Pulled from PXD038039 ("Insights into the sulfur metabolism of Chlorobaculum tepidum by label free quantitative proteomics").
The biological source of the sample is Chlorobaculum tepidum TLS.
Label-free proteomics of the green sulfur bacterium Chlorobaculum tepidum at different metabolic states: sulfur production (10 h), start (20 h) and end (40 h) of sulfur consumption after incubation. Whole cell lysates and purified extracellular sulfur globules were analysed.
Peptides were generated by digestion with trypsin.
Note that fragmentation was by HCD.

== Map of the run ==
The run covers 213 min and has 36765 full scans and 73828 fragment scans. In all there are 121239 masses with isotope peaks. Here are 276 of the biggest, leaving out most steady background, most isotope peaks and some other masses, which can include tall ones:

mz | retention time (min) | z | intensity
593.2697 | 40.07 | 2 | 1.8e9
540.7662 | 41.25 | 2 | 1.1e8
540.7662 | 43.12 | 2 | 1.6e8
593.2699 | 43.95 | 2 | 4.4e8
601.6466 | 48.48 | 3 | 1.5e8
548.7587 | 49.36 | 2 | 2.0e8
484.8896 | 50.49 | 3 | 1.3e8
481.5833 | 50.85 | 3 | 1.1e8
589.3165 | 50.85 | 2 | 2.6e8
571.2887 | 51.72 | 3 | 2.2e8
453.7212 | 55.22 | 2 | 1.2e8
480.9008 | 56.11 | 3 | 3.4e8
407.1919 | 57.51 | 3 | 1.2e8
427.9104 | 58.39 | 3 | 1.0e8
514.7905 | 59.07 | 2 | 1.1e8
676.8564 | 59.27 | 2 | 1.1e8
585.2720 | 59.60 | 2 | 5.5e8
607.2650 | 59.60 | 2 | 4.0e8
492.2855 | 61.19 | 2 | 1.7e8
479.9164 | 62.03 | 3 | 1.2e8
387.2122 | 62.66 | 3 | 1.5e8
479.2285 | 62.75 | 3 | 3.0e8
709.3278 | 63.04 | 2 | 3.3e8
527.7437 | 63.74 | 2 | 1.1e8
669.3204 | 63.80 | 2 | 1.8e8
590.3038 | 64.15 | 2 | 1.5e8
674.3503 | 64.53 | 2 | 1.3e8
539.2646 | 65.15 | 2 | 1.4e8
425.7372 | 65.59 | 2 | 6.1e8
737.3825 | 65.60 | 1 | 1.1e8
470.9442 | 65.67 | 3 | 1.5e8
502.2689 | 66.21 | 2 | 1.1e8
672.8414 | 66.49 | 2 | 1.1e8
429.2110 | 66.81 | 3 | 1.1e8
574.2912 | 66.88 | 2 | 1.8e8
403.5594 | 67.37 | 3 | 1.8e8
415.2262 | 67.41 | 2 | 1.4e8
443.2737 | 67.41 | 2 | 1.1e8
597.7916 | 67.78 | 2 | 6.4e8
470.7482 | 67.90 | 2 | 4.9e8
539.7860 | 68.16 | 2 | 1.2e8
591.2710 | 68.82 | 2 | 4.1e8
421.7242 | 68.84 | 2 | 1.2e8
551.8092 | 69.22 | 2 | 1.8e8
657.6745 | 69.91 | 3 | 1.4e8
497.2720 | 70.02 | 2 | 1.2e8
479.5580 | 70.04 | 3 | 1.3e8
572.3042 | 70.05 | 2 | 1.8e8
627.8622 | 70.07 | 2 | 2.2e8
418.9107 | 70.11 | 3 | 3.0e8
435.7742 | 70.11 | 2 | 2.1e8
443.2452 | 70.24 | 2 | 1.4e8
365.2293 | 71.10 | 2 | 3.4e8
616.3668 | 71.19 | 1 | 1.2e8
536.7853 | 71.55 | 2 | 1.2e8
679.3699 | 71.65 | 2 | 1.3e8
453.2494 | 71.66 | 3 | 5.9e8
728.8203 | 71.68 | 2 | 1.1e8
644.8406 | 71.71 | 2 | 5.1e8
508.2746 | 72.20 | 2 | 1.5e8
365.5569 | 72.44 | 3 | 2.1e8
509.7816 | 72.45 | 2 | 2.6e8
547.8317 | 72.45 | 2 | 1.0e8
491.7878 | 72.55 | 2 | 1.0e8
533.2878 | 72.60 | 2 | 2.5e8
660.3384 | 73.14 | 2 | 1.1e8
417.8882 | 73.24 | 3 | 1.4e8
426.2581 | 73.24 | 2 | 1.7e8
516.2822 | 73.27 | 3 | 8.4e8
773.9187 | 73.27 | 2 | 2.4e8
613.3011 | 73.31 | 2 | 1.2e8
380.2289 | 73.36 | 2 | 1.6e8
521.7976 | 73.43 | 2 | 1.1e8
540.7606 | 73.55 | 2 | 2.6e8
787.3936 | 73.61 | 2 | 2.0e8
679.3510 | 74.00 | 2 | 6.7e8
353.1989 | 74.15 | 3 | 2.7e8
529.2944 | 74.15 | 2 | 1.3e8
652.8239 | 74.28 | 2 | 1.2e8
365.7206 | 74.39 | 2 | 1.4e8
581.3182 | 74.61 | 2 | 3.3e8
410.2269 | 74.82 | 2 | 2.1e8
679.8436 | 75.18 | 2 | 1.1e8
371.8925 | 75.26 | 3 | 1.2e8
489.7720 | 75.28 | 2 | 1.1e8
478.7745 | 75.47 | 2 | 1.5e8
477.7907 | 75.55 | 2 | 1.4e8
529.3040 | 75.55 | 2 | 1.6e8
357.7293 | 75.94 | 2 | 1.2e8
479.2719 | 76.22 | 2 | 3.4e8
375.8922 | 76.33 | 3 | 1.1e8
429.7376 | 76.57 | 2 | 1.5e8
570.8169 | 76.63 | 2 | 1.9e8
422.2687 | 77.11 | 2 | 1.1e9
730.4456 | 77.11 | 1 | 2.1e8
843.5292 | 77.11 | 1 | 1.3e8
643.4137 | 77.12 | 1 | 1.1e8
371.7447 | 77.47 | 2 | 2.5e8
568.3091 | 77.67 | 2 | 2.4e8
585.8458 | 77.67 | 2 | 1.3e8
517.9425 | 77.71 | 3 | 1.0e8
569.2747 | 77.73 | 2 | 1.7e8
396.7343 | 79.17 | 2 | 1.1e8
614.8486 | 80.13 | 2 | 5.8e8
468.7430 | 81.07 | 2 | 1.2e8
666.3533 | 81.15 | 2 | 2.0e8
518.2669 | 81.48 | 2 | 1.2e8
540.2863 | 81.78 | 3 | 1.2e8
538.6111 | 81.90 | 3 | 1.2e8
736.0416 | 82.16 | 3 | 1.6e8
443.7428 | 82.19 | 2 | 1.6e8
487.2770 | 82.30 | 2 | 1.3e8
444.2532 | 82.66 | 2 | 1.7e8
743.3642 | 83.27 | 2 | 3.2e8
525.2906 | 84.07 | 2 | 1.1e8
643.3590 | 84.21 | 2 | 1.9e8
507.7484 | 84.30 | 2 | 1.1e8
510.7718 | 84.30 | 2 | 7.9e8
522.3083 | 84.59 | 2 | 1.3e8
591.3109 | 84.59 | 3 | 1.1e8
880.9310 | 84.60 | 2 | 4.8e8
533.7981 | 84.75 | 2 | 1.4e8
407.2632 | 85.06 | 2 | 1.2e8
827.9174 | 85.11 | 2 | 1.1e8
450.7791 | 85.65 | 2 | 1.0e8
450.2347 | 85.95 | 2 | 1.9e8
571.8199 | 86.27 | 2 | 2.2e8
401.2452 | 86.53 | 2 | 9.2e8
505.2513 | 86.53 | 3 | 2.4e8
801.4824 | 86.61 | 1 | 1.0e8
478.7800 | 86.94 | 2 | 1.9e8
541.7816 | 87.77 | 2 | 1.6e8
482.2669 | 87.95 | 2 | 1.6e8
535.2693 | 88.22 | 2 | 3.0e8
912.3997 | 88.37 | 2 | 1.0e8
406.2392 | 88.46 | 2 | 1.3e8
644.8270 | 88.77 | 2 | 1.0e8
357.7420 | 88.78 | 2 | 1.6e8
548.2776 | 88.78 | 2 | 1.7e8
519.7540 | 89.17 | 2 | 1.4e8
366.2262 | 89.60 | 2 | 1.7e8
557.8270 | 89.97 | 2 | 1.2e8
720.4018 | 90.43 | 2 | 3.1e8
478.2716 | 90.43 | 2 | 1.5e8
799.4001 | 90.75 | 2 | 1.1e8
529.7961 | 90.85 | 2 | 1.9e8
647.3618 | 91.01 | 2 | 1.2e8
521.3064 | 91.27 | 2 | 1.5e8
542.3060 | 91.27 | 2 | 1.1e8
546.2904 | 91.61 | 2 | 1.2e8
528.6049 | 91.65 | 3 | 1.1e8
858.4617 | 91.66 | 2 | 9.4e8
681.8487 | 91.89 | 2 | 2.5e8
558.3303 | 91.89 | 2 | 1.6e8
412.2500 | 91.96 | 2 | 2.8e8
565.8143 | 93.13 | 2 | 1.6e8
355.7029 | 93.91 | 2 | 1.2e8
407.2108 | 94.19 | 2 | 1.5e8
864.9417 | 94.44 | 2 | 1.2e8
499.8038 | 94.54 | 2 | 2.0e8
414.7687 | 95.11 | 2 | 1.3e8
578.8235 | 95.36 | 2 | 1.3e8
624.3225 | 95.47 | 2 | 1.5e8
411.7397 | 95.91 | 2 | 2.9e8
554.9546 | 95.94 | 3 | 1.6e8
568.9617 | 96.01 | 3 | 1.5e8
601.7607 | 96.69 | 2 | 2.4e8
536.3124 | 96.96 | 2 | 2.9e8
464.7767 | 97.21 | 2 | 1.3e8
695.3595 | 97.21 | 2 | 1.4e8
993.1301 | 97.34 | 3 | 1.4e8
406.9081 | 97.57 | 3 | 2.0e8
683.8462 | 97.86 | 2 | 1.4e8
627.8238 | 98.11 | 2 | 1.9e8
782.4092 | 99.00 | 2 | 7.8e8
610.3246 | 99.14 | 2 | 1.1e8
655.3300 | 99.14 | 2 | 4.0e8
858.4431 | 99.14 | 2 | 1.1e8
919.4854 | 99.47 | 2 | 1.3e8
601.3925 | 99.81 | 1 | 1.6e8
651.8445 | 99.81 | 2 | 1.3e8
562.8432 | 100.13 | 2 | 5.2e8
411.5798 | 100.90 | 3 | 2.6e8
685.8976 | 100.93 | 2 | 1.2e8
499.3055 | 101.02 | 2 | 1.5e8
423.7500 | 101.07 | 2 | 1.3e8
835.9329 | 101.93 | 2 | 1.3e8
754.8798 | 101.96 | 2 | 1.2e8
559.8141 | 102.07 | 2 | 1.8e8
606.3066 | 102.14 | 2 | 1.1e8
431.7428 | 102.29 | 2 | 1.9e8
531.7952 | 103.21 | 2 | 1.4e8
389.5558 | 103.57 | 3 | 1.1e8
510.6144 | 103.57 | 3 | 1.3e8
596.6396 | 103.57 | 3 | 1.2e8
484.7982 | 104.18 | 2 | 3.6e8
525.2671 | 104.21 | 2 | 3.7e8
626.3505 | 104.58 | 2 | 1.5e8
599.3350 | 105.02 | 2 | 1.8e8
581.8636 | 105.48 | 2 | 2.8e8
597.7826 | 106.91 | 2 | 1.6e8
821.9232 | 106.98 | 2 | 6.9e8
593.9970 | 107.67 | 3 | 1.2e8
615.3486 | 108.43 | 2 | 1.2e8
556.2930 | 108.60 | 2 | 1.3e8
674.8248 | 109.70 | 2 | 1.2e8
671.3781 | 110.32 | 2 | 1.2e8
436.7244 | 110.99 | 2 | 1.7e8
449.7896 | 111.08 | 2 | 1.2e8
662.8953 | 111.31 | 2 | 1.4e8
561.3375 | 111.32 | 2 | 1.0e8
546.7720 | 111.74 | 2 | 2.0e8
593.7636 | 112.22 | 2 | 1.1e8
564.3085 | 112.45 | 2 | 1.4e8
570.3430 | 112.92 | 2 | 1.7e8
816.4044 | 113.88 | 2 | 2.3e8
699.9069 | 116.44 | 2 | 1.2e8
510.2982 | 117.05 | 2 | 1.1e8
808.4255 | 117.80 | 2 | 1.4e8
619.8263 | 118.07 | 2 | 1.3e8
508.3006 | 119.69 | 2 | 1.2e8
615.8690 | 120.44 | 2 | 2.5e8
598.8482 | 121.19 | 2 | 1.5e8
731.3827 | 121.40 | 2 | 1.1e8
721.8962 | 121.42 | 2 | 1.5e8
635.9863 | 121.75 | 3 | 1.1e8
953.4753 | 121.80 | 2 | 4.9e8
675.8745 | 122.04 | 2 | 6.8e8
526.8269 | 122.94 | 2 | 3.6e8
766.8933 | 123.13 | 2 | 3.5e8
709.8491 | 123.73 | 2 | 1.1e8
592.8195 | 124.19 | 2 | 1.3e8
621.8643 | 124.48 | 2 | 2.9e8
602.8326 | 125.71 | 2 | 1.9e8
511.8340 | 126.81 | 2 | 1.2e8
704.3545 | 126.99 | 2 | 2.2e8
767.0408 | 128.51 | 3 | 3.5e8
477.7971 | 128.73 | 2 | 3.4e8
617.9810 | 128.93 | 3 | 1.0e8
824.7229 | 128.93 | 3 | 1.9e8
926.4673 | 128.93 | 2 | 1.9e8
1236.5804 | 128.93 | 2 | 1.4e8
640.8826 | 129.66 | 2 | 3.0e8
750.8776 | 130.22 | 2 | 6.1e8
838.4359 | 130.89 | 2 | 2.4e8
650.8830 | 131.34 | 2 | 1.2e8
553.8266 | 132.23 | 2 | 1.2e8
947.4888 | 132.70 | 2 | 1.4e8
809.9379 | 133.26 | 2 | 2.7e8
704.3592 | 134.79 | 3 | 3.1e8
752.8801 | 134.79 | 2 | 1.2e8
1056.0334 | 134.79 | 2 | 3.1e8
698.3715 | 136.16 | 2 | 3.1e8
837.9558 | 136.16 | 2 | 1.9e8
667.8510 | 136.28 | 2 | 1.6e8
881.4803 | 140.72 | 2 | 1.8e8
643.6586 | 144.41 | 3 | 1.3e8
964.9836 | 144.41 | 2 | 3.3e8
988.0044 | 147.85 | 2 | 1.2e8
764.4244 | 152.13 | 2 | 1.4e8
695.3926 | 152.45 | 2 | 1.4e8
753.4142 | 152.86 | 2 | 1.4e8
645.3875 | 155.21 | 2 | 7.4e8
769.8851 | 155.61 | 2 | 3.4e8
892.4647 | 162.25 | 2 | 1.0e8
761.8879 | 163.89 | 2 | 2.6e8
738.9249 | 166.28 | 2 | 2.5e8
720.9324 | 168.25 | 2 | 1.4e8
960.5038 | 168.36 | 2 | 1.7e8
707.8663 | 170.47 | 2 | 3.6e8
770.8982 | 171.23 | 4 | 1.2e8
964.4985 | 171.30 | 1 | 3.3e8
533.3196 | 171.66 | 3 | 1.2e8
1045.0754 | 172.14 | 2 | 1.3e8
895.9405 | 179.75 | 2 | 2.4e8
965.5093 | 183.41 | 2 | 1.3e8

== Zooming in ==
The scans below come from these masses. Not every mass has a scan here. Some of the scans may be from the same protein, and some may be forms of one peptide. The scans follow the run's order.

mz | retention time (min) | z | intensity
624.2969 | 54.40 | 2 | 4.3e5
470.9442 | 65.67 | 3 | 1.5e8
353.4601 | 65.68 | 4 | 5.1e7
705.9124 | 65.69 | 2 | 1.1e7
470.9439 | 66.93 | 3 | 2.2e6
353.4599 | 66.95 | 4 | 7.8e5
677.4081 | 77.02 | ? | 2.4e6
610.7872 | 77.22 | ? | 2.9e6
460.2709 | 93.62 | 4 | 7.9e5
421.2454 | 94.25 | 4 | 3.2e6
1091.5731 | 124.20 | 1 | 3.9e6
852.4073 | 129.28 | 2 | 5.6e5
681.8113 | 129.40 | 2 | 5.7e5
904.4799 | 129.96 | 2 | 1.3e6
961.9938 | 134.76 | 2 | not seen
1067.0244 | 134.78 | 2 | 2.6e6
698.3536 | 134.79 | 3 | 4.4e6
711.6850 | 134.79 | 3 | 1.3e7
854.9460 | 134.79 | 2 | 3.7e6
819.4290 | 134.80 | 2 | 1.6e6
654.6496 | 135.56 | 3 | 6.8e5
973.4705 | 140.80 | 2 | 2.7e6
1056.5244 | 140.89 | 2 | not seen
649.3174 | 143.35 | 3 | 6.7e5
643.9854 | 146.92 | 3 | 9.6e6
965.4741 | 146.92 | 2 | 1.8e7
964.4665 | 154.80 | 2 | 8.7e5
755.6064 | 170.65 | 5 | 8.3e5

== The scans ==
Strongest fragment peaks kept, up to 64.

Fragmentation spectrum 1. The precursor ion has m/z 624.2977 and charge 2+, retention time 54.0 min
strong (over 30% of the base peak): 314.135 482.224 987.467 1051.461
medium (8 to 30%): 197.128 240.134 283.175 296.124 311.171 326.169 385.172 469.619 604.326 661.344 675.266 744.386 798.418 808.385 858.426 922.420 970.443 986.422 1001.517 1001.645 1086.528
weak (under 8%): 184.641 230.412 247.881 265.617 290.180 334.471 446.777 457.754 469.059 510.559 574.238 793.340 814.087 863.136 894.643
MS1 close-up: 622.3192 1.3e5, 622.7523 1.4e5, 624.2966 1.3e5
Top hit: PVENM(ox)GAQMVR
P(correct): 99%
Lower-ranked matches: none found
Protein: Chaperonin GroEL (groEL, Q8KF02)
Explained peaks: 197.13 b2+, 326.17 b3+, 604.33 y5+, 661.34 y6+, 808.39 y7+, 858.43 y8-CH4SO+, 922.42 y8+, 987.47 y9-CH4SO+, 1051.46 y9+, 1086.53 y10-CH4SO+

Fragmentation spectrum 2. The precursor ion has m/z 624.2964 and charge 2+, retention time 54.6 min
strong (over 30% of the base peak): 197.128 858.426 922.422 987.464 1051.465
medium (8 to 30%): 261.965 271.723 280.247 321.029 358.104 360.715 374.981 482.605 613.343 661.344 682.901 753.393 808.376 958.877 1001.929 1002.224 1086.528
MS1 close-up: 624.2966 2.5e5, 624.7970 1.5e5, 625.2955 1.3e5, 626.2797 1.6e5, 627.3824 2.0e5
Same precursor as scan 1. Recurring here: scan 1's b2+, y6+, y7+, y8+ and y9+.
Top hit: PVENM(ox)GAQMVR
P(correct): 85%
Lower-ranked matches: none found
Protein: Chaperonin GroEL (groEL, Q8KF02)
Explained peaks: 197.13 b2+, 661.34 y6+, 808.38 y7+, 858.43 y8-CH4SO+, 922.42 y8+, 987.46 y9-CH4SO+, 1051.47 y9+, 1086.53 y10-CH4SO+

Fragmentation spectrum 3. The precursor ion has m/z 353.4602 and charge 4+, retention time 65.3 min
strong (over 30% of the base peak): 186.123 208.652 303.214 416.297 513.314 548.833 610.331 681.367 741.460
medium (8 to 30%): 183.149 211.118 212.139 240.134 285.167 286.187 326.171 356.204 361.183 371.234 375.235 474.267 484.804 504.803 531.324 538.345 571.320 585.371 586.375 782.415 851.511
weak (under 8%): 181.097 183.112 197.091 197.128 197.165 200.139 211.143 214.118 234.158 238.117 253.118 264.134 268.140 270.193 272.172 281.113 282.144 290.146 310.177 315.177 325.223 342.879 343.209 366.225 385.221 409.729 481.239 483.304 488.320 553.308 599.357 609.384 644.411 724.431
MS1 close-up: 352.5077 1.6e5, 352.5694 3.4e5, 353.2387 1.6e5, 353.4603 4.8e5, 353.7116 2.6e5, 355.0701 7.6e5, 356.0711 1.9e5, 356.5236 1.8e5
Top hit: NVTAGARPIDLKR
P(correct): 99%
Lower-ranked matches: none found
Protein: Chaperonin GroEL (groEL, Q8KF02)
Explained peaks: 183.15 int(PI-CO), 186.12 a2+, 197.09 b2-NH3+, 200.14 y3-NH3++, 208.65 y3++, 211.14 int(PI), 214.12 b2+, 285.17 int(GAR), 286.19 y2-NH3+, 303.21 y2+, 326.17 int(PID), 356.20 int(AGAR), 366.23 y10+++, 371.23 y6++, 416.30 y3+, 484.80 y8++, 504.80 y9-NH3++, 513.31 y9++, 531.32 y4+, 548.83 y10++, 599.36 y11++, 644.41 y5+, 724.43 y6-NH3+, 741.46 y6+

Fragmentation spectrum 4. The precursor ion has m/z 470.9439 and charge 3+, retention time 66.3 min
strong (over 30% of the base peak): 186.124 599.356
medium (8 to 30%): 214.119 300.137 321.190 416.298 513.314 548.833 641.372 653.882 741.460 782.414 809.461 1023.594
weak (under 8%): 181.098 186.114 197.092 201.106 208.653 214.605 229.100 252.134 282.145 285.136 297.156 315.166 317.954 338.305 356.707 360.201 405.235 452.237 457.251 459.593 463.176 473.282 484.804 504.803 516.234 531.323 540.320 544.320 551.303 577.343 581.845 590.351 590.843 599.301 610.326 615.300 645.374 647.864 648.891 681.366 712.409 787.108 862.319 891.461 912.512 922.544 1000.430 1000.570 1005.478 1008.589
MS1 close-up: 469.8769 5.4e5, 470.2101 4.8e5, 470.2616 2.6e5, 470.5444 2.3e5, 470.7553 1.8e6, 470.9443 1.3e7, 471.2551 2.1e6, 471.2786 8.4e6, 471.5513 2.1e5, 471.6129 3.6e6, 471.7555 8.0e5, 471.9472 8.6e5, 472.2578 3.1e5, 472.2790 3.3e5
Same neutral mass as scan 3, in a different charge state. Shared peaks include scan 3's y3+, y3++, y4+, y6+, y8++, y9++, y10++ and y11++.
Top hit: NVTAGARPIDLKR
P(correct): 99%
Lower-ranked matches: none found
Protein: Chaperonin GroEL (groEL, Q8KF02)
Explained peaks: 186.12 a2+, 197.09 b2-NH3+, 208.65 y3++, 214.12 b2+, 297.16 b3-H2O+, 315.17 b3+, 416.30 y3+, 484.80 y8++, 504.80 y9-NH3++, 513.31 y9++, 531.32 y4+, 540.32 y10-NH3++, 548.83 y10++, 590.35 y11-H2O++, 590.84 y11-NH3++, 599.36 y11++, 648.89 y12++, 741.46 y6+, 1008.59 y9-NH3+
Likely co-fragmented peptide: MPAPALGQR (2+, m/z 470.76): 229.10 b2+, 300.14 b3+, 360.20 y3+, 473.28 y4+, 544.32 y5+, 641.37 y6+, 712.41 y7+, 809.46 y8+

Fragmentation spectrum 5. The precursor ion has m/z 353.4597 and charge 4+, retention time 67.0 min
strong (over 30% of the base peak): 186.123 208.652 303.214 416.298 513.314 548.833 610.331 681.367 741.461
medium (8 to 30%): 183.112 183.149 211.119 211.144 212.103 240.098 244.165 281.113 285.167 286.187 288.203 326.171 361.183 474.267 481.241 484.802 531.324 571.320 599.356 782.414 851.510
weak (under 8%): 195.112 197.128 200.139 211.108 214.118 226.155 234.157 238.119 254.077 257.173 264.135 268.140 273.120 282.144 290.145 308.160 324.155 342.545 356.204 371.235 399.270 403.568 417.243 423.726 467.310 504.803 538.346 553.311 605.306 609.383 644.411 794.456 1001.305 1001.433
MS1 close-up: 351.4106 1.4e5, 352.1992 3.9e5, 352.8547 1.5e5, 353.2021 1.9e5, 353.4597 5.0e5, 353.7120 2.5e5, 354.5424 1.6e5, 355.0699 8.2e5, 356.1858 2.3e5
The same neutral mass as scan 4, at another charge. The peaks in common include scan 4's y3+, y3++, y4+, y6+, y8++, y9++, y10++ and y11++.
Top hit: NVTAGARPIDLKR
P(correct): 99%
Lower-ranked matches: none found
Protein: Chaperonin GroEL (groEL, Q8KF02)
Explained peaks: 183.15 int(PI-CO), 186.12 a2+, 200.14 y3-NH3++, 208.65 y3++, 211.14 int(PI), 214.12 b2+, 285.17 int(GAR), 286.19 y2-NH3+, 303.21 y2+, 326.17 int(PID), 342.55 y9+++, 356.20 int(AGAR), 371.24 y6++, 399.27 y3-NH3+, 416.30 y3+, 484.80 y8++, 504.80 y9-NH3++, 513.31 y9++, 531.32 y4+, 548.83 y10++, 599.36 y11++, 644.41 y5+, 741.46 y6+

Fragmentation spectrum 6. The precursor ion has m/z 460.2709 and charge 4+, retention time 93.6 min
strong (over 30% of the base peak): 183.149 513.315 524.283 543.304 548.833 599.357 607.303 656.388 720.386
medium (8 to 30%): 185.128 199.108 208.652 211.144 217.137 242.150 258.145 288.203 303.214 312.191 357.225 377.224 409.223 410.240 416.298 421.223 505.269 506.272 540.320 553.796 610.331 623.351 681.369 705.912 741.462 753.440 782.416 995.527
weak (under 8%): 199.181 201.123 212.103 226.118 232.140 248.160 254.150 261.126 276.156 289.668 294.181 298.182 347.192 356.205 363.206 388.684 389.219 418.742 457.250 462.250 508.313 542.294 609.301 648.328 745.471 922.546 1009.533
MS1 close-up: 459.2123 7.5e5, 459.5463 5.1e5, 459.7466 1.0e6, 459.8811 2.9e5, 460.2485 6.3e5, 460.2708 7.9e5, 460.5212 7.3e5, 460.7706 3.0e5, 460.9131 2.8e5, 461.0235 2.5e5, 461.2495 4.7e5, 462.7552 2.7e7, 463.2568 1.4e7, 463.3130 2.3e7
Relative to scan 3, the neutral mass is about 427.24 Da heavier. Shared peaks include that scan's y2+, y3+, y3++, y6+, y9++, y10++ and y11++.
Top hit: EGLKNVTAGARPIDLKR
P(correct): 99%
Lower-ranked matches: none found
Protein: Chaperonin GroEL (groEL, Q8KF02)
Explained peaks: 208.65 y3++, 303.21 y2+, 356.21 int(AGAR), 410.24 b4-H2O+, 416.30 y3+, 462.25 b10-H2O++, 513.32 y9++, 524.28 b5-H2O+, 540.32 y10-NH3++, 542.29 b5+, 548.83 y10++, 599.36 y11++, 623.35 b6-H2O+, 705.91 y13++, 741.46 y6+

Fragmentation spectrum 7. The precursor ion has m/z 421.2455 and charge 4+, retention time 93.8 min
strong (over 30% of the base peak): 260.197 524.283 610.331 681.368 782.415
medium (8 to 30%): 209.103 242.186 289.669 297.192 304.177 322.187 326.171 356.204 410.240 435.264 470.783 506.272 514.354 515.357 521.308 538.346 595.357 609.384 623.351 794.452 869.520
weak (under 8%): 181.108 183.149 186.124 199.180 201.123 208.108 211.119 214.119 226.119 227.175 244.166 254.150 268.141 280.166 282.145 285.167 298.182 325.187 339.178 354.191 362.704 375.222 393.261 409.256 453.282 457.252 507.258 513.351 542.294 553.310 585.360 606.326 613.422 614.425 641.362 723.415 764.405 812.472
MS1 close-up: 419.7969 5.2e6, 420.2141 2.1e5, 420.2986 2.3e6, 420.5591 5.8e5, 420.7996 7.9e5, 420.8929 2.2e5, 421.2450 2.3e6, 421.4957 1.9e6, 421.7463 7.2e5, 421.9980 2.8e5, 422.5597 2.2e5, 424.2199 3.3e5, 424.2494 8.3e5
Against scan 6, the neutral mass is about 156.10 Da lighter. Shared peaks include scan 6's b5+. Moved by the same mass, divided by the ion's charge: scan 6's y3+ to 260.20 (y2+ here), y6+ to 585.36 (y5+ here), y9++ to 435.26 (y8++ here), y10++ to 470.78 (y9++ here), y11++ to 521.31 (y10++ here).
Top hit: EGLKNVTAGARPIDLK
P(correct): 90%
Lower-ranked matches: none found
Protein: Chaperonin GroEL (groEL, Q8KF02)
Explained peaks: 242.19 y2-H2O+, 260.20 y2+, 282.15 b3-H2O+, 285.17 int(GAR), 326.17 int(PID), 356.20 int(AGAR), 362.70 b7-H2O++, 375.22 y3+, 410.24 b4-H2O+, 435.26 y8++, 470.78 y9++, 521.31 y10++, 524.28 b5-H2O+, 542.29 b5+, 585.36 y5+, 623.35 b6-H2O+, 641.36 b6+, 869.52 y8+

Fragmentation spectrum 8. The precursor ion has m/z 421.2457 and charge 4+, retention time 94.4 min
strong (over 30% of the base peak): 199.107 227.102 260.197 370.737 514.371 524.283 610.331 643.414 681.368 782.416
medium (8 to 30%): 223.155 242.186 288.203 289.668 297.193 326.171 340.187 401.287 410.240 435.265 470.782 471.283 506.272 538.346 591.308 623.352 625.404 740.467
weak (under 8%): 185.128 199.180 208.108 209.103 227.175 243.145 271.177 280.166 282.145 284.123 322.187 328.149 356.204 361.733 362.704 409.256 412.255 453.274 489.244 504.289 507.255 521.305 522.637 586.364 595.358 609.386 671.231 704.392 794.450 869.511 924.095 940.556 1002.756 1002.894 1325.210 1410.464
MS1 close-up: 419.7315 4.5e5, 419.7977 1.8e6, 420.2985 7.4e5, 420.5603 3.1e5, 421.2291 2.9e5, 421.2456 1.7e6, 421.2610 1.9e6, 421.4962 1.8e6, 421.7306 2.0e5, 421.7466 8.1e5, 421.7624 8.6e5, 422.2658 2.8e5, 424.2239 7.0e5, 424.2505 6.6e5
Same precursor as scan 7. Recurring here: scan 7's y2+, y8+, y8++, y9++ and y10++.
Top hit: EGLKNVTAGARPIDLK
P(correct): 90%
Lower-ranked matches: none found
Protein: Chaperonin GroEL (groEL, Q8KF02)
Explained peaks: 242.19 y2-H2O+, 260.20 y2+, 282.15 b3-H2O+, 362.70 b7-H2O++, 410.24 b4-H2O+, 435.27 y8++, 470.78 y9++, 471.28 y4-NH3+, 521.31 y10++, 524.28 b5-H2O+, 623.35 b6-H2O+, 869.51 y8+, 940.56 y9+

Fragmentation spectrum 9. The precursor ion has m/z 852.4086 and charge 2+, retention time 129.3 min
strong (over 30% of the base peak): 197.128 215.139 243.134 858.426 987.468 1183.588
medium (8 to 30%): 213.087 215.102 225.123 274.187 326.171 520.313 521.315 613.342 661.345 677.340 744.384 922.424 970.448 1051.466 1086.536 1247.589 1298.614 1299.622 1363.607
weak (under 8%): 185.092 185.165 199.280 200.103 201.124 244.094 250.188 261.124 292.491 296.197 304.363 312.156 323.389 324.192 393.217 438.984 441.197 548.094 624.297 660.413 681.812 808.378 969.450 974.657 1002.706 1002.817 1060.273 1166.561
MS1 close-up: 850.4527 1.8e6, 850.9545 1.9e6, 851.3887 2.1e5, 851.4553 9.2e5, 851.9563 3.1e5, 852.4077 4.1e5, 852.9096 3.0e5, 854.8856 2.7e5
Compared with scan 1, this peptide measures about 456.22 Da heavier. Recurring here: scan 1's y7+, y8+ and y9+.
Top hit: ELVDPVENMGAQM(ox)VR
P(correct): 75%
Lower-ranked matches: ELVDPVENM(ox)GAQMVR, probability 20%
Protein: Chaperonin GroEL (groEL, Q8KF02)
Explained peaks under the best match: 215.14 a2+, 225.12 b2-H2O+, 243.13 b2+, 274.19 y2+, 312.16 int(VDP), 324.19 b3-H2O+, 326.17 int(PVE), 441.20 int(DPVE), 613.34 y6-CH4SO+, 624.30 y11++, 677.34 y6+, 681.81 y12++, 744.38 y7-CH4SO+, 808.38 y7+, 858.43 y8-CH4SO+, 922.42 y8+, 987.47 y9-CH4SO+, 1051.47 y9+, 1086.54 y10-CH4SO+, 1183.59 y11-CH4SO+, 1247.59 y11+, 1298.61 y12-CH4SO+, 1299.62 y12-CH4SO+ isotope

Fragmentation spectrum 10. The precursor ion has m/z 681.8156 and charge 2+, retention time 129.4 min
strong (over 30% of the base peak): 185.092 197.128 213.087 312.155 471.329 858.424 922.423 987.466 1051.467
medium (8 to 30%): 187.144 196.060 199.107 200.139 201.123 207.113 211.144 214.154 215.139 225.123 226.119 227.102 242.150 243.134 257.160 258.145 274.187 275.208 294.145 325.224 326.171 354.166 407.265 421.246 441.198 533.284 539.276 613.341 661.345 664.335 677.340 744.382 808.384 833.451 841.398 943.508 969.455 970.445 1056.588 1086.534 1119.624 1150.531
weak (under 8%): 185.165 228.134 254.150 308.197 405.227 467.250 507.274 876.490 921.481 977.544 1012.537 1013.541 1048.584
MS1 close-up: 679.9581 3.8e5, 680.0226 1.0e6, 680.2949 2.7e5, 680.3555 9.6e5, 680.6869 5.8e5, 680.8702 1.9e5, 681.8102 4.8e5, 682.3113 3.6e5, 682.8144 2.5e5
Relative to scan 1, the neutral mass is about 115.04 Da heavier. Shared peaks include that scan's y6+, y7+, y8+ and y9+. Moved by the same mass: that scan's b2+ to 312.16 (b3+ here), b3+ to 441.20 (b4+ here).
Top hit: DPVENM(ox)GAQMVR
P(correct): 90%
Lower-ranked matches: none found
Protein: Chaperonin GroEL (groEL, Q8KF02)
Explained peaks: 185.09 a2+, 213.09 b2+, 257.16 y2-NH3+, 274.19 y2+, 294.15 b3-H2O+, 312.16 b3+, 326.17 int(PVE), 405.23 y3+, 441.20 b4+, 533.28 y4+, 661.35 y6+, 744.38 y7-CH4SO+, 808.38 y7+, 858.42 y8-CH4SO+, 922.42 y8+, 987.47 y9-CH4SO+, 1051.47 y9+, 1086.53 y10-CH4SO+, 1150.53 y10+

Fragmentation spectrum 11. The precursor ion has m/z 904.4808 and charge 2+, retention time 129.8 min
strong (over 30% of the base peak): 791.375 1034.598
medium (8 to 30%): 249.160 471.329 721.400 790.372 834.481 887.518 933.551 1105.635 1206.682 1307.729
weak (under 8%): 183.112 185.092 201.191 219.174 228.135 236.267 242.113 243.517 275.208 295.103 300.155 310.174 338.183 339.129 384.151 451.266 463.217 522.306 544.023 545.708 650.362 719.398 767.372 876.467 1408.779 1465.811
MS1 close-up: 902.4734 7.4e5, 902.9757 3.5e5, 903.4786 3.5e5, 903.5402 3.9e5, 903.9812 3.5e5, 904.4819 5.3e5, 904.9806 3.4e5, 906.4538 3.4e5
Top hit: VAGDGTTTATVLAQAIYR
P(correct): 99%
Lower-ranked matches: none found
Protein: Chaperonin GroEL (groEL, Q8KF02)
Explained peaks: 228.14 b3+, 338.18 y2+, 451.27 y3+, 522.31 y4+, 650.36 y5+, 721.40 y6+, 834.48 y7+, 933.55 y8+, 1034.60 y9+, 1105.64 y10+, 1206.68 y11+, 1307.73 y12+, 1408.78 y13+, 1465.81 y14+

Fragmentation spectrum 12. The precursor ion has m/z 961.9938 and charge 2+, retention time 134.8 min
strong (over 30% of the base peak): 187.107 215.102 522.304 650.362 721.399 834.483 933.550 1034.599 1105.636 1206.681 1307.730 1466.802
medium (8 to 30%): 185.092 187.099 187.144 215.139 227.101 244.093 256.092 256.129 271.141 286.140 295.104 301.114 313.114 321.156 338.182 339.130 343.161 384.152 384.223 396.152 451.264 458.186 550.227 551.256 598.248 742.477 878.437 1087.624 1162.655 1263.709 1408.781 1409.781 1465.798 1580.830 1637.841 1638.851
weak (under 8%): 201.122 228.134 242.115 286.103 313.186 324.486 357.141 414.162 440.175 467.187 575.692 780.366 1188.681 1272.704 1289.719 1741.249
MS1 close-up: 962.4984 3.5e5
Relative to scan 11, the neutral mass is about 115.03 Da heavier. Shared peaks include scan 11's y7+, y8+, y9+, y10+, y11+, y12+, y13+ and y14+. Shifted by that mass: that scan's b3+ to 343.16 (b4+ here).
Top hit: DVAGDGTTTATVLAQAIYR
P(correct): 99%
Lower-ranked matches: none found
Protein: Chaperonin GroEL (groEL, Q8KF02)
Explained peaks: 187.11 a2+, 201.12 int(TV), 215.10 b2+, 228.13 int(VAG), 244.09 int(AGD), 271.14 int(AQA), 286.14 b3+, 301.11 int(AGDG), 313.19 int(LAQ), 321.16 y2-NH3+, 338.18 y2+, 343.16 b4+, 384.22 int(LAQA), 440.18 b5-H2O+, 451.26 y3+, 458.19 b5+, 522.30 y4+, 598.25 b7-H2O+, 650.36 y5+, 721.40 y6+, 834.48 y7+, 933.55 y8+, 1034.60 y9+, 1087.62 y10-H2O+, 1105.64 y10+, 1188.68 y11-H2O+, 1206.68 y11+, 1289.72 y12-H2O+, 1307.73 y12+, 1408.78 y13+, 1409.78 y13+ isotope, 1465.80 y14+, 1466.80 y14+ isotope, 1580.83 y15+, 1637.84 y16+, 1638.85 y16+ isotope

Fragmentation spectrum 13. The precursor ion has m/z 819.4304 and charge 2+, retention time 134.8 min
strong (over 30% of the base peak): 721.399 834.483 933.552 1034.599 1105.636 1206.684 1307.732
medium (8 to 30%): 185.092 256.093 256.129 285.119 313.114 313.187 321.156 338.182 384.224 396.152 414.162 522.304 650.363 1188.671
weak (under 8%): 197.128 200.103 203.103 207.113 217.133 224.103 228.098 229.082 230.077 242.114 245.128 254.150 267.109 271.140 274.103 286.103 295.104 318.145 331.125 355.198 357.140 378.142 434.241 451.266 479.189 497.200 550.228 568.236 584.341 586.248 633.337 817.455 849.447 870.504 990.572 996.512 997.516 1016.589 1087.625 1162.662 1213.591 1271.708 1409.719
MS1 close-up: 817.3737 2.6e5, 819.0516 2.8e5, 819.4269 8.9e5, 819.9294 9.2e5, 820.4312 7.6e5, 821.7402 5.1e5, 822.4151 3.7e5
Relative to scan 11, the neutral mass is about 170.10 Da lighter. Shared peaks include scan 11's y5+, y6+, y7+, y8+, y9+, y10+, y11+ and y12+.
Top hit: GDGTTTATVLAQAIYR
P(correct): 99%
Lower-ranked matches: none found
Protein: Chaperonin GroEL (groEL, Q8KF02)
Explained peaks: 185.09 int(TT-H2O), 200.10 int(AQ), 203.10 int(TT), 230.08 b3+, 256.09 int(DGT-H2O), 271.14 int(AQA), 274.10 int(DGT), 313.11 b4-H2O+, 313.19 int(LAQ), 321.16 y2-NH3+, 331.13 b4+, 338.18 y2+, 384.22 int(LAQA), 414.16 b5-H2O+, 434.24 y3-NH3+, 451.27 y3+, 522.30 y4+, 586.25 b7-H2O+, 633.34 y5-NH3+, 650.36 y5+, 721.40 y6+, 817.46 y7-NH3+, 834.48 y7+, 933.55 y8+, 1016.59 y9-H2O+, 1034.60 y9+, 1087.63 y10-H2O+, 1105.64 y10+, 1188.67 y11-H2O+, 1206.68 y11+, 1307.73 y12+

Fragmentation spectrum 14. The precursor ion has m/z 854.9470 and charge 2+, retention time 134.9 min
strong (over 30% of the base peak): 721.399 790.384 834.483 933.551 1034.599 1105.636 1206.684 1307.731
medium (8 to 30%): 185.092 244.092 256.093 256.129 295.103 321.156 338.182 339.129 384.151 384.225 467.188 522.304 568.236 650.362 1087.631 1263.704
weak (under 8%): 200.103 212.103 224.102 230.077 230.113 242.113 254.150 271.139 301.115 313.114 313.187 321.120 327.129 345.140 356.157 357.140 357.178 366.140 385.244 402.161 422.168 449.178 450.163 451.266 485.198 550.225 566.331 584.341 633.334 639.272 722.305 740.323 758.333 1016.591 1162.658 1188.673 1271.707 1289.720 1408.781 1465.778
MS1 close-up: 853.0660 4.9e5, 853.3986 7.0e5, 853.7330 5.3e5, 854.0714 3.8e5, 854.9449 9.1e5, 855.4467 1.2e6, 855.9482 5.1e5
Compared with scan 13, this peptide measures about 71.03 Da heavier. The two peak together, so the shorter may have broken off the longer in the ion source. Shared peaks include scan 13's y5+, y6+, y7+, y8+, y9+, y10+, y11+ and y12+. Moved by the same mass: scan 13's b3+ to 301.12 (b4+ here), b4+ to 402.16 (b5+ here).
Top hit: AGDGTTTATVLAQAIYR
P(correct): 99%
Lower-ranked matches: none found
Protein: Chaperonin GroEL (groEL, Q8KF02)
Explained peaks: 200.10 int(AQ), 230.08 int(GDG), 244.09 b3+, 271.14 int(AQA), 301.12 b4+, 313.19 int(LAQ), 321.16 y2-NH3+, 338.18 y2+, 384.15 b5-H2O+, 384.23 int(LAQA), 385.24 int(ATVL), 402.16 b5+, 451.27 y3+, 485.20 b6-H2O+, 522.30 y4+, 633.33 y5-NH3+, 650.36 y5+, 721.40 y6+, 758.33 b9-H2O+, 834.48 y7+, 933.55 y8+, 1016.59 y9-H2O+, 1034.60 y9+, 1087.63 y10-H2O+, 1105.64 y10+, 1188.67 y11-H2O+, 1206.68 y11+, 1289.72 y12-H2O+, 1307.73 y12+, 1408.78 y13+

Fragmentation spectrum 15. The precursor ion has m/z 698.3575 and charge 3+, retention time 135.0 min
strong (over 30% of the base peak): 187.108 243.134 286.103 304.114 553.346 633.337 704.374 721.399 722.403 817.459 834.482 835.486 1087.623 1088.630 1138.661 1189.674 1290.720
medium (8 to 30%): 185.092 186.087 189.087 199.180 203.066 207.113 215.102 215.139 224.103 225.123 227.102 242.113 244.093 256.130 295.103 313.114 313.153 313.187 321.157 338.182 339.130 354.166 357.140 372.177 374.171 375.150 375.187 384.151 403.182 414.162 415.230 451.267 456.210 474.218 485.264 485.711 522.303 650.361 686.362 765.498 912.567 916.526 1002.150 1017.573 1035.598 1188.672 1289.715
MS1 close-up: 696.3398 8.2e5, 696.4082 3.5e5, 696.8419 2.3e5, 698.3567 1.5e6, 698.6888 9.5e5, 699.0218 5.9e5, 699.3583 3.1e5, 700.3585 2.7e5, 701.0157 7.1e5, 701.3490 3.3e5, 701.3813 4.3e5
Against scan 12, this peptide measures about 170.08 Da heavier. The peaks in common include that scan's y2+, y3+, y4+, y5+, y6+ and y7+.
Top hit: TSDVAGDGTTTAT(-h2o)VLAQAIYR
P(correct): 75%
Lower-ranked matches: TSDVAGDGTTT(-h2o)ATVLAQAIYR, probability 10%
Protein: Chaperonin GroEL (groEL, Q8KF02)
Explained peaks under the best match: 189.09 b2+, 244.09 int(AGD), 256.13 int(TAT(-h2o)), 286.10 b3-H2O+, 304.11 b3+, 313.19 int(LAQ), 321.16 y2-NH3+, 338.18 y2+, 375.15 int(DGTT), 375.19 a4+, 403.18 b4+, 451.27 y3+, 456.21 b5-H2O+, 474.22 b5+, 522.30 y4+, 633.34 y5-NH3+, 650.36 y5+, 704.37 y6-NH3+, 721.40 y6+, 817.46 y7-NH3+, 834.48 y7+, 916.53 y8-NH3+, 1087.62 y10+, 1188.67 y11+, 1289.72 y12+

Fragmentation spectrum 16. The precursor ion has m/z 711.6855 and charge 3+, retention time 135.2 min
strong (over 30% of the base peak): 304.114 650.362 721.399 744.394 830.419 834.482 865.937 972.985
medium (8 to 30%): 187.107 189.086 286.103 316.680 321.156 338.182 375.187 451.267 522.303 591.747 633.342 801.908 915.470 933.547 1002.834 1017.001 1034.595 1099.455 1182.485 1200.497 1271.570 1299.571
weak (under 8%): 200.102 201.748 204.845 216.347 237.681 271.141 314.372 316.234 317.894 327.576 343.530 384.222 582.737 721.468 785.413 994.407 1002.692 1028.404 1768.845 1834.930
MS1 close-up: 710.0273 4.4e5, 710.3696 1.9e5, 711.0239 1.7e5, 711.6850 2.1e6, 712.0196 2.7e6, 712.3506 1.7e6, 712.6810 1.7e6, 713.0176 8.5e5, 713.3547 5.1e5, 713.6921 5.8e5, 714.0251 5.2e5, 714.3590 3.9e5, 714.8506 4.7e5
Relative to scan 12, this peptide measures about 210.06 Da heavier. The peaks in common include that scan's y2+, y3+, y4+, y5+, y6+, y7+, y8+ and y9+.
Top hit: TSDVAGDGTTTATVLAQAIYR and a sodium ion in place of a proton (+21.982 Da), position not fixed by the fragments
P(correct): 90%
Lower-ranked matches: none found
Protein: Chaperonin GroEL (groEL, Q8KF02)
Explained peaks: 189.09 b2+, 200.10 int(AQ), 271.14 int(AQA), 286.10 b3-H2O+, 304.11 b3+, 321.16 y2-NH3+, 338.18 y2+, 375.19 int(TTTA), 384.22 int(LAQA), 451.27 y3+, 522.30 y4+, 650.36 y5+, 721.40 y6+, 801.91 y15++, 830.42 y16++, 834.48 y7+, 865.94 y17++, 915.47 y18++, 933.55 y8+, 972.99 y19++, 1028.40 b11+, 1034.60 y9+, 1099.46 b12+, 1182.49 b13-H2O+, 1200.50 b13+, 1271.57 a14+, 1299.57 b14+

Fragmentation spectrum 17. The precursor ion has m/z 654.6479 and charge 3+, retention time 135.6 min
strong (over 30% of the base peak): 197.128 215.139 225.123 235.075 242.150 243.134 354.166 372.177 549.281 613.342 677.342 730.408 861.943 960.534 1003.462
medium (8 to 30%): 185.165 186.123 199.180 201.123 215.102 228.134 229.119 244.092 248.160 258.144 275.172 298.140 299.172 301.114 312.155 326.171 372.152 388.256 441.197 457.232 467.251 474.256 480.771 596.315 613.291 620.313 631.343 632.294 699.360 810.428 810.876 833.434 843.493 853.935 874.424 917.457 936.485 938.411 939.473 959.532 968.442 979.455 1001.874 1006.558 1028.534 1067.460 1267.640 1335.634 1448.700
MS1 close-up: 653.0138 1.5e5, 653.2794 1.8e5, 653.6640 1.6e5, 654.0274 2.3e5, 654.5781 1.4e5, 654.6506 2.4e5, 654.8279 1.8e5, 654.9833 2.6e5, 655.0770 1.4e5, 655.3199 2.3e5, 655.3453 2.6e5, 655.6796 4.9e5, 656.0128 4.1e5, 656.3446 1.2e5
Top hit: EIELVDPVENM(ox)GAQM(ox)VR
P(correct): 99%
Lower-ranked matches: none found
Protein: Chaperonin GroEL (groEL, Q8KF02)
Explained peaks: 215.14 a2+, 225.12 b2-H2O+, 243.13 b2+, 312.16 int(VDP), 326.17 int(PVE), 354.17 b3-H2O+, 372.18 b3+, 441.20 int(DPVE), 457.23 int(ELVD), 467.25 b4-H2O+, 549.28 y4+, 613.34 y6-CH4SO+, 620.31 y5+, 632.29 y11++, 677.34 y6+, 699.36 b6+, 874.42 y8-CH4SO+, 938.41 y8+, 1003.46 y9-CH4SO+, 1067.46 y9+

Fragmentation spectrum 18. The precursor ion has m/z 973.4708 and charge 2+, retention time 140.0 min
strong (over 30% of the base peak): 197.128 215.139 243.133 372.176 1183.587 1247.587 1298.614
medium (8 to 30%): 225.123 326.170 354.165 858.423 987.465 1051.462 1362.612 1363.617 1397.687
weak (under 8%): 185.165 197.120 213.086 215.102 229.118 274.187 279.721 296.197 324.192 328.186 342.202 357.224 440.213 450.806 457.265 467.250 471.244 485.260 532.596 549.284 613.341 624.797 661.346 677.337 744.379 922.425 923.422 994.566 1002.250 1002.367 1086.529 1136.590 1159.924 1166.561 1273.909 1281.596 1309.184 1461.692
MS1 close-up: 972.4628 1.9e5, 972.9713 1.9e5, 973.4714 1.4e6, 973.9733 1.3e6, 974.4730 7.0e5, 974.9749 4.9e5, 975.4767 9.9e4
Against scan 17, this peptide measures about 15.99 Da lighter. The peaks in common include that scan's b2+, b3+, y4+ and y6+. Moved by the same mass: scan 17's y8+ to 922.43, y9+ to 1051.46.
Top hit: EIELVDPVENMGAQM(ox)VR
P(correct): 75%
Lower-ranked matches: EIELVDPVENM(ox)GAQMVR, probability 20%
Protein: Chaperonin GroEL (groEL, Q8KF02)
Explained peaks under the best match: 197.13 int(PV), 213.09 int(DP), 215.10 int(VD), 215.14 a2+, 225.12 b2-H2O+, 229.12 int(VE), 243.13 b2+, 274.19 y2+, 324.19 int(ELV-H2O), 326.17 int(PVE), 328.19 int(LVD), 342.20 int(ELV), 354.17 b3-H2O+, 357.22 y3-CH4SO+, 372.18 b3+, 440.21 int(PVEN), 457.27 a4+, 467.25 b4-H2O+, 485.26 b4+, 549.28 y4+, 613.34 y6-CH4SO+, 677.34 y6+, 744.38 y7-CH4SO+, 858.42 y8-CH4SO+, 922.43 y8+, 987.47 y9-CH4SO+, 1051.46 y9+, 1086.53 y10-CH4SO+, 1183.59 y11-CH4SO+, 1247.59 y11+, 1298.61 y12-CH4SO+, 1362.61 y12+, 1363.62 y12+ isotope, 1397.69 y13-CH4SO+, 1461.69 y13+

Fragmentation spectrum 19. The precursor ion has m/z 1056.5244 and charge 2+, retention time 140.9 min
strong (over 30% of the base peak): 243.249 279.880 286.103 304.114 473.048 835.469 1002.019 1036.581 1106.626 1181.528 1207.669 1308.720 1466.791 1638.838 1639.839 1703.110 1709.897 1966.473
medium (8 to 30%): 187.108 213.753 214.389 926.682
Top hit: TSDVAGDGTTTATVLAQ(deam)AIYR
P(correct): 80%
Lower-ranked matches: none found
Protein: Chaperonin GroEL (groEL, Q8KF02), if the peptide is right
Explained peaks: 286.10 b3-H2O+, 304.11 b3+, 835.47 y7+, 1106.63 y10+, 1207.67 y11+, 1308.72 y12+, 1466.79 y14+, 1638.84 y16+, 1639.84 y16+ isotope

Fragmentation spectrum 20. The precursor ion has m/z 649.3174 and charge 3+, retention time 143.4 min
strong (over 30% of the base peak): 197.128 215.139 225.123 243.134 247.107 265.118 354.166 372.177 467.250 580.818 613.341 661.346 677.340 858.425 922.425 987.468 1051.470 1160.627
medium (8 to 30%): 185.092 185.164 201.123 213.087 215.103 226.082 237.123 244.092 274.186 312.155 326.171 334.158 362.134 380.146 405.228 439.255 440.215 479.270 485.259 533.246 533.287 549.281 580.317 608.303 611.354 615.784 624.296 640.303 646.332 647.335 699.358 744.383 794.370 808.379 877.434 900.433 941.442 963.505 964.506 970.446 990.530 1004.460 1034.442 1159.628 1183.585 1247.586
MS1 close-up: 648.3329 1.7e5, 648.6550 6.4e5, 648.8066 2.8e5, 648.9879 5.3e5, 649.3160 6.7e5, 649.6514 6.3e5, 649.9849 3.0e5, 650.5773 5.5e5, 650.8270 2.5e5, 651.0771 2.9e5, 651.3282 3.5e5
Relative to scan 17, this peptide measures about 15.99 Da lighter. Recurring here: that scan's b2+, b3+ and b6+. Moved by the same mass, divided by the ion's charge: scan 17's y4+ to 533.29, y6+ to 661.35, y8+ to 922.43, y9+ to 1051.47, y11++ to 624.30.
Top hit: EIELVDPVENM(ox)GAQMVR
P(correct): 90%
Lower-ranked matches: EIELVDPVENMGAQM(ox)VR, probability 10%
Protein: Chaperonin GroEL (groEL, Q8KF02)
Explained peaks under the best match: 215.14 a2+, 225.12 b2-H2O+, 243.13 b2+, 274.19 y2+, 312.16 int(VDP), 326.17 int(PVE), 354.17 b3-H2O+, 372.18 b3+, 405.23 y3+, 440.22 int(PVEN), 467.25 b4-H2O+, 485.26 b4+, 533.29 y4+, 615.78 y11-NH3++, 624.30 y11++, 661.35 y6+, 699.36 b6+, 744.38 y7-CH4SO+, 808.38 y7+, 858.43 y8-CH4SO+, 900.43 y16-NH3++, 922.43 y8+, 987.47 y9-CH4SO+, 1034.44 y9-NH3+, 1051.47 y9+, 1183.59 y11-CH4SO+, 1247.59 y11+

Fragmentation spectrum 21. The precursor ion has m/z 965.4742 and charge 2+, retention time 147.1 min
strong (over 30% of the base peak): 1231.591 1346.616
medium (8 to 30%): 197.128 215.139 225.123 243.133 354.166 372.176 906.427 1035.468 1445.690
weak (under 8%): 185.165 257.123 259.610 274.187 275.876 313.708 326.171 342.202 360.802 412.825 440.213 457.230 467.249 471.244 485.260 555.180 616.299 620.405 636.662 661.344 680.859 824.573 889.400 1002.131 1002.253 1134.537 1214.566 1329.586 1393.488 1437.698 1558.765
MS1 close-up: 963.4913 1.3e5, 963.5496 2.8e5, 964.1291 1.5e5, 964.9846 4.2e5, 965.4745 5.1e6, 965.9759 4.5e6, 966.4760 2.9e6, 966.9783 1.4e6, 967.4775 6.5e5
Compared with scan 20, this peptide measures about 16.00 Da lighter. Shared peaks include scan 20's b2+, b3+, b4+, y2+ and y6+. Moved by the same mass, divided by the ion's charge: that scan's y8+ to 906.43, y9+ to 1035.47, y11+ to 1231.59, y11++ to 616.30.
Top hit: EIELVDPVENMGAQMVR
P(correct): 99%
Lower-ranked matches: none found
Protein: Chaperonin GroEL (groEL, Q8KF02)
Explained peaks: 197.13 int(PV), 215.14 a2+, 225.12 b2-H2O+, 243.13 b2+, 257.12 int(GAQ), 274.19 y2+, 326.17 int(PVE), 342.20 int(ELV), 354.17 b3-H2O+, 372.18 b3+, 440.21 int(PVEN), 457.23 int(ELVD), 467.25 b4-H2O+, 485.26 b4+, 616.30 y11++, 661.34 y6+, 889.40 y8-NH3+, 906.43 y8+, 1035.47 y9+, 1134.54 y10+, 1214.57 y11-NH3+, 1231.59 y11+, 1329.59 y12-NH3+, 1346.62 y12+, 1445.69 y13+, 1558.77 y14+

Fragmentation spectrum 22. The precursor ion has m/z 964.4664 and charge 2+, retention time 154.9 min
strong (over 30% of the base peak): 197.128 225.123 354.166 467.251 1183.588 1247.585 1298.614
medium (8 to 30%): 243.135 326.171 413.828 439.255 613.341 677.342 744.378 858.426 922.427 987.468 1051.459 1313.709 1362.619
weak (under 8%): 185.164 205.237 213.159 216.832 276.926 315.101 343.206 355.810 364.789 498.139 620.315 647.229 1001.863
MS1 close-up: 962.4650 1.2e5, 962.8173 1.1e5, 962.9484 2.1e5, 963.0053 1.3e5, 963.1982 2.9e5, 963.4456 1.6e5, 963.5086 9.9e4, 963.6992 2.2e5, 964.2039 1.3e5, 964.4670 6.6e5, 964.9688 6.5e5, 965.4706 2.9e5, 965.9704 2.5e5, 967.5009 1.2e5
Compared with scan 20, the neutral mass is about 18.01 Da lighter. Shared peaks include that scan's y8+, y9+ and y11+. Shifted by that mass: that scan's b2+ to 225.12, b3+ to 354.17, b4+ to 467.25.
Top hit: (pyro)-EIELVDPVENMGAQM(ox)VR
P(correct): 70%
Lower-ranked matches: none found
Protein: Chaperonin GroEL (groEL, Q8KF02), if the peptide is right
Explained peaks: 185.16 int(LV-CO), 197.13 a2+, 213.16 int(LV), 225.12 b2+, 243.14 int(IE), 326.17 a3+, 354.17 b3+, 439.26 a4+, 467.25 b4+, 613.34 y6-CH4SO+, 620.32 y5+, 677.34 y6+, 744.38 y7-CH4SO+, 858.43 y8-CH4SO+, 922.43 y8+, 987.47 y9-CH4SO+, 1051.46 y9+, 1183.59 y11-CH4SO+, 1247.59 y11+, 1298.61 y12-CH4SO+, 1362.62 y12+

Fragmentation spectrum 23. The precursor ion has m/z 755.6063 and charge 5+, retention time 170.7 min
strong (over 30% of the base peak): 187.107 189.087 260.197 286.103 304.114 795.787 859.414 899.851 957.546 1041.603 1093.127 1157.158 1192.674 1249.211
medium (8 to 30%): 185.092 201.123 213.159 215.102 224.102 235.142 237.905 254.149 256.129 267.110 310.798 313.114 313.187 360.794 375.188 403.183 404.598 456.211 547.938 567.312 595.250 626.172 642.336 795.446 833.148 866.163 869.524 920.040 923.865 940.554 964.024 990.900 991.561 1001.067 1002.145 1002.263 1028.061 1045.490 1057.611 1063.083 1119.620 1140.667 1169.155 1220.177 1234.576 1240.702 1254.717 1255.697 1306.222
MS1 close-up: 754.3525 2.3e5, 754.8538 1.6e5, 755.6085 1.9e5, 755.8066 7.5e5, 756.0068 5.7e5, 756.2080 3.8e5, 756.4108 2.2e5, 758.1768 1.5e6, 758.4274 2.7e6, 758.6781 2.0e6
Compared with scan 8, this peptide measures about 2092.04 Da heavier. The peaks in common include scan 8's y2+, y8+ and y9+.
Top hit: TSDVAGDGTTTATVLAQAIYREGLKNVTAGARPIDLK
P(correct): 99%
Lower-ranked matches: none found
Protein: Chaperonin GroEL (groEL, Q8KF02)
Explained peaks: 187.11 int(DV-CO), 189.09 b2+, 201.12 int(TV), 213.16 int(VL), 215.10 int(DV), 260.20 y2+, 286.10 b3-H2O+, 304.11 b3+, 313.19 int(LAQ), 375.19 a4+, 403.18 b4+, 456.21 b5-H2O+, 795.45 y22+++, 795.79 y22+++ isotope, 833.15 y23+++, 866.16 y24+++, 869.52 y8+, 899.85 y25+++, 940.55 y9+, 990.90 y28+++, 1001.07 y18++, 1041.60 y10+, 1057.61 y19++, 1093.13 y20++, 1140.67 y11+, 1157.16 y21++, 1192.67 y22++, 1240.70 y23-NH3++, 1249.21 y23++, 1254.72 y12+

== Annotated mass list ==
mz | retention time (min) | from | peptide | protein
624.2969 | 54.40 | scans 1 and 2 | PVENM(ox)GAQMVR | groEL
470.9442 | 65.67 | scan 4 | NVTAGARPIDLKR | groEL
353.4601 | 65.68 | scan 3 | NVTAGARPIDLKR | groEL
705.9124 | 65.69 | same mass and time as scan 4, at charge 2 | NVTAGARPIDLKR | groEL
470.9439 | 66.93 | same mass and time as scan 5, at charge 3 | NVTAGARPIDLKR | groEL
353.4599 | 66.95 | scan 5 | NVTAGARPIDLKR | groEL
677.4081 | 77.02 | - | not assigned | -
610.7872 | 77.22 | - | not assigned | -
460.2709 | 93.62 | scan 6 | EGLKNVTAGARPIDLKR | groEL
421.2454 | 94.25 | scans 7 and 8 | EGLKNVTAGARPIDLK | groEL
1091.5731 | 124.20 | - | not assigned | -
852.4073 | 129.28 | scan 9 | ELVDPVENMGAQM(ox)VR (site uncertain) | groEL
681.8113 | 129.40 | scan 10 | DPVENM(ox)GAQMVR | groEL
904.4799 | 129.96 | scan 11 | VAGDGTTTATVLAQAIYR | groEL
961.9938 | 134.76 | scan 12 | DVAGDGTTTATVLAQAIYR | groEL
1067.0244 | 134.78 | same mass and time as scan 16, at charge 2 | TSDVAGDGTTTATVLAQAIYR and a sodium ion in place of a proton (+21.982 Da), position not fixed by the fragments | groEL
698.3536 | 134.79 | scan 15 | TSDVAGDGTTTAT(-h2o)VLAQAIYR (site uncertain) | groEL
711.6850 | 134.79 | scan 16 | TSDVAGDGTTTATVLAQAIYR + a sodium ion in place of a proton (+21.982 Da) (site open) | groEL
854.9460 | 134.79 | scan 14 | AGDGTTTATVLAQAIYR | groEL
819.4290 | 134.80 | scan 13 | GDGTTTATVLAQAIYR | groEL
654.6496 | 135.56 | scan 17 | EIELVDPVENM(ox)GAQM(ox)VR | groEL
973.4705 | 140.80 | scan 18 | EIELVDPVENMGAQM(ox)VR (site uncertain) | groEL
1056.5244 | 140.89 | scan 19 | TSDVAGDGTTTATVLAQ(deam)AIYR (uncertain) | groEL, if the peptide is right
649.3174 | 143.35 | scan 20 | EIELVDPVENM(ox)GAQMVR (site uncertain) | groEL
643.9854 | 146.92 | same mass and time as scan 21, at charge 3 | EIELVDPVENMGAQMVR | groEL
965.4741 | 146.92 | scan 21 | EIELVDPVENMGAQMVR | groEL
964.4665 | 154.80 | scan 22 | (pyro)-EIELVDPVENMGAQM(ox)VR (uncertain) | groEL, if the peptide is right
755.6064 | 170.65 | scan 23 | TSDVAGDGTTTATVLAQAIYREGLKNVTAGARPIDLK | groEL

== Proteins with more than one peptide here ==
- Scans 1, 2, 3, 4, 5, 6, 7, 8, 9, 10, 11, 12, 13, 14, 15, 16, 17, 18, 20, 21 and 23: 13 peptides of Chaperonin GroEL (groEL, Q8KF02). These scans cover residues 59-75 and 81-118 of its 545 residues. Scans 19 and 22 may belong here too.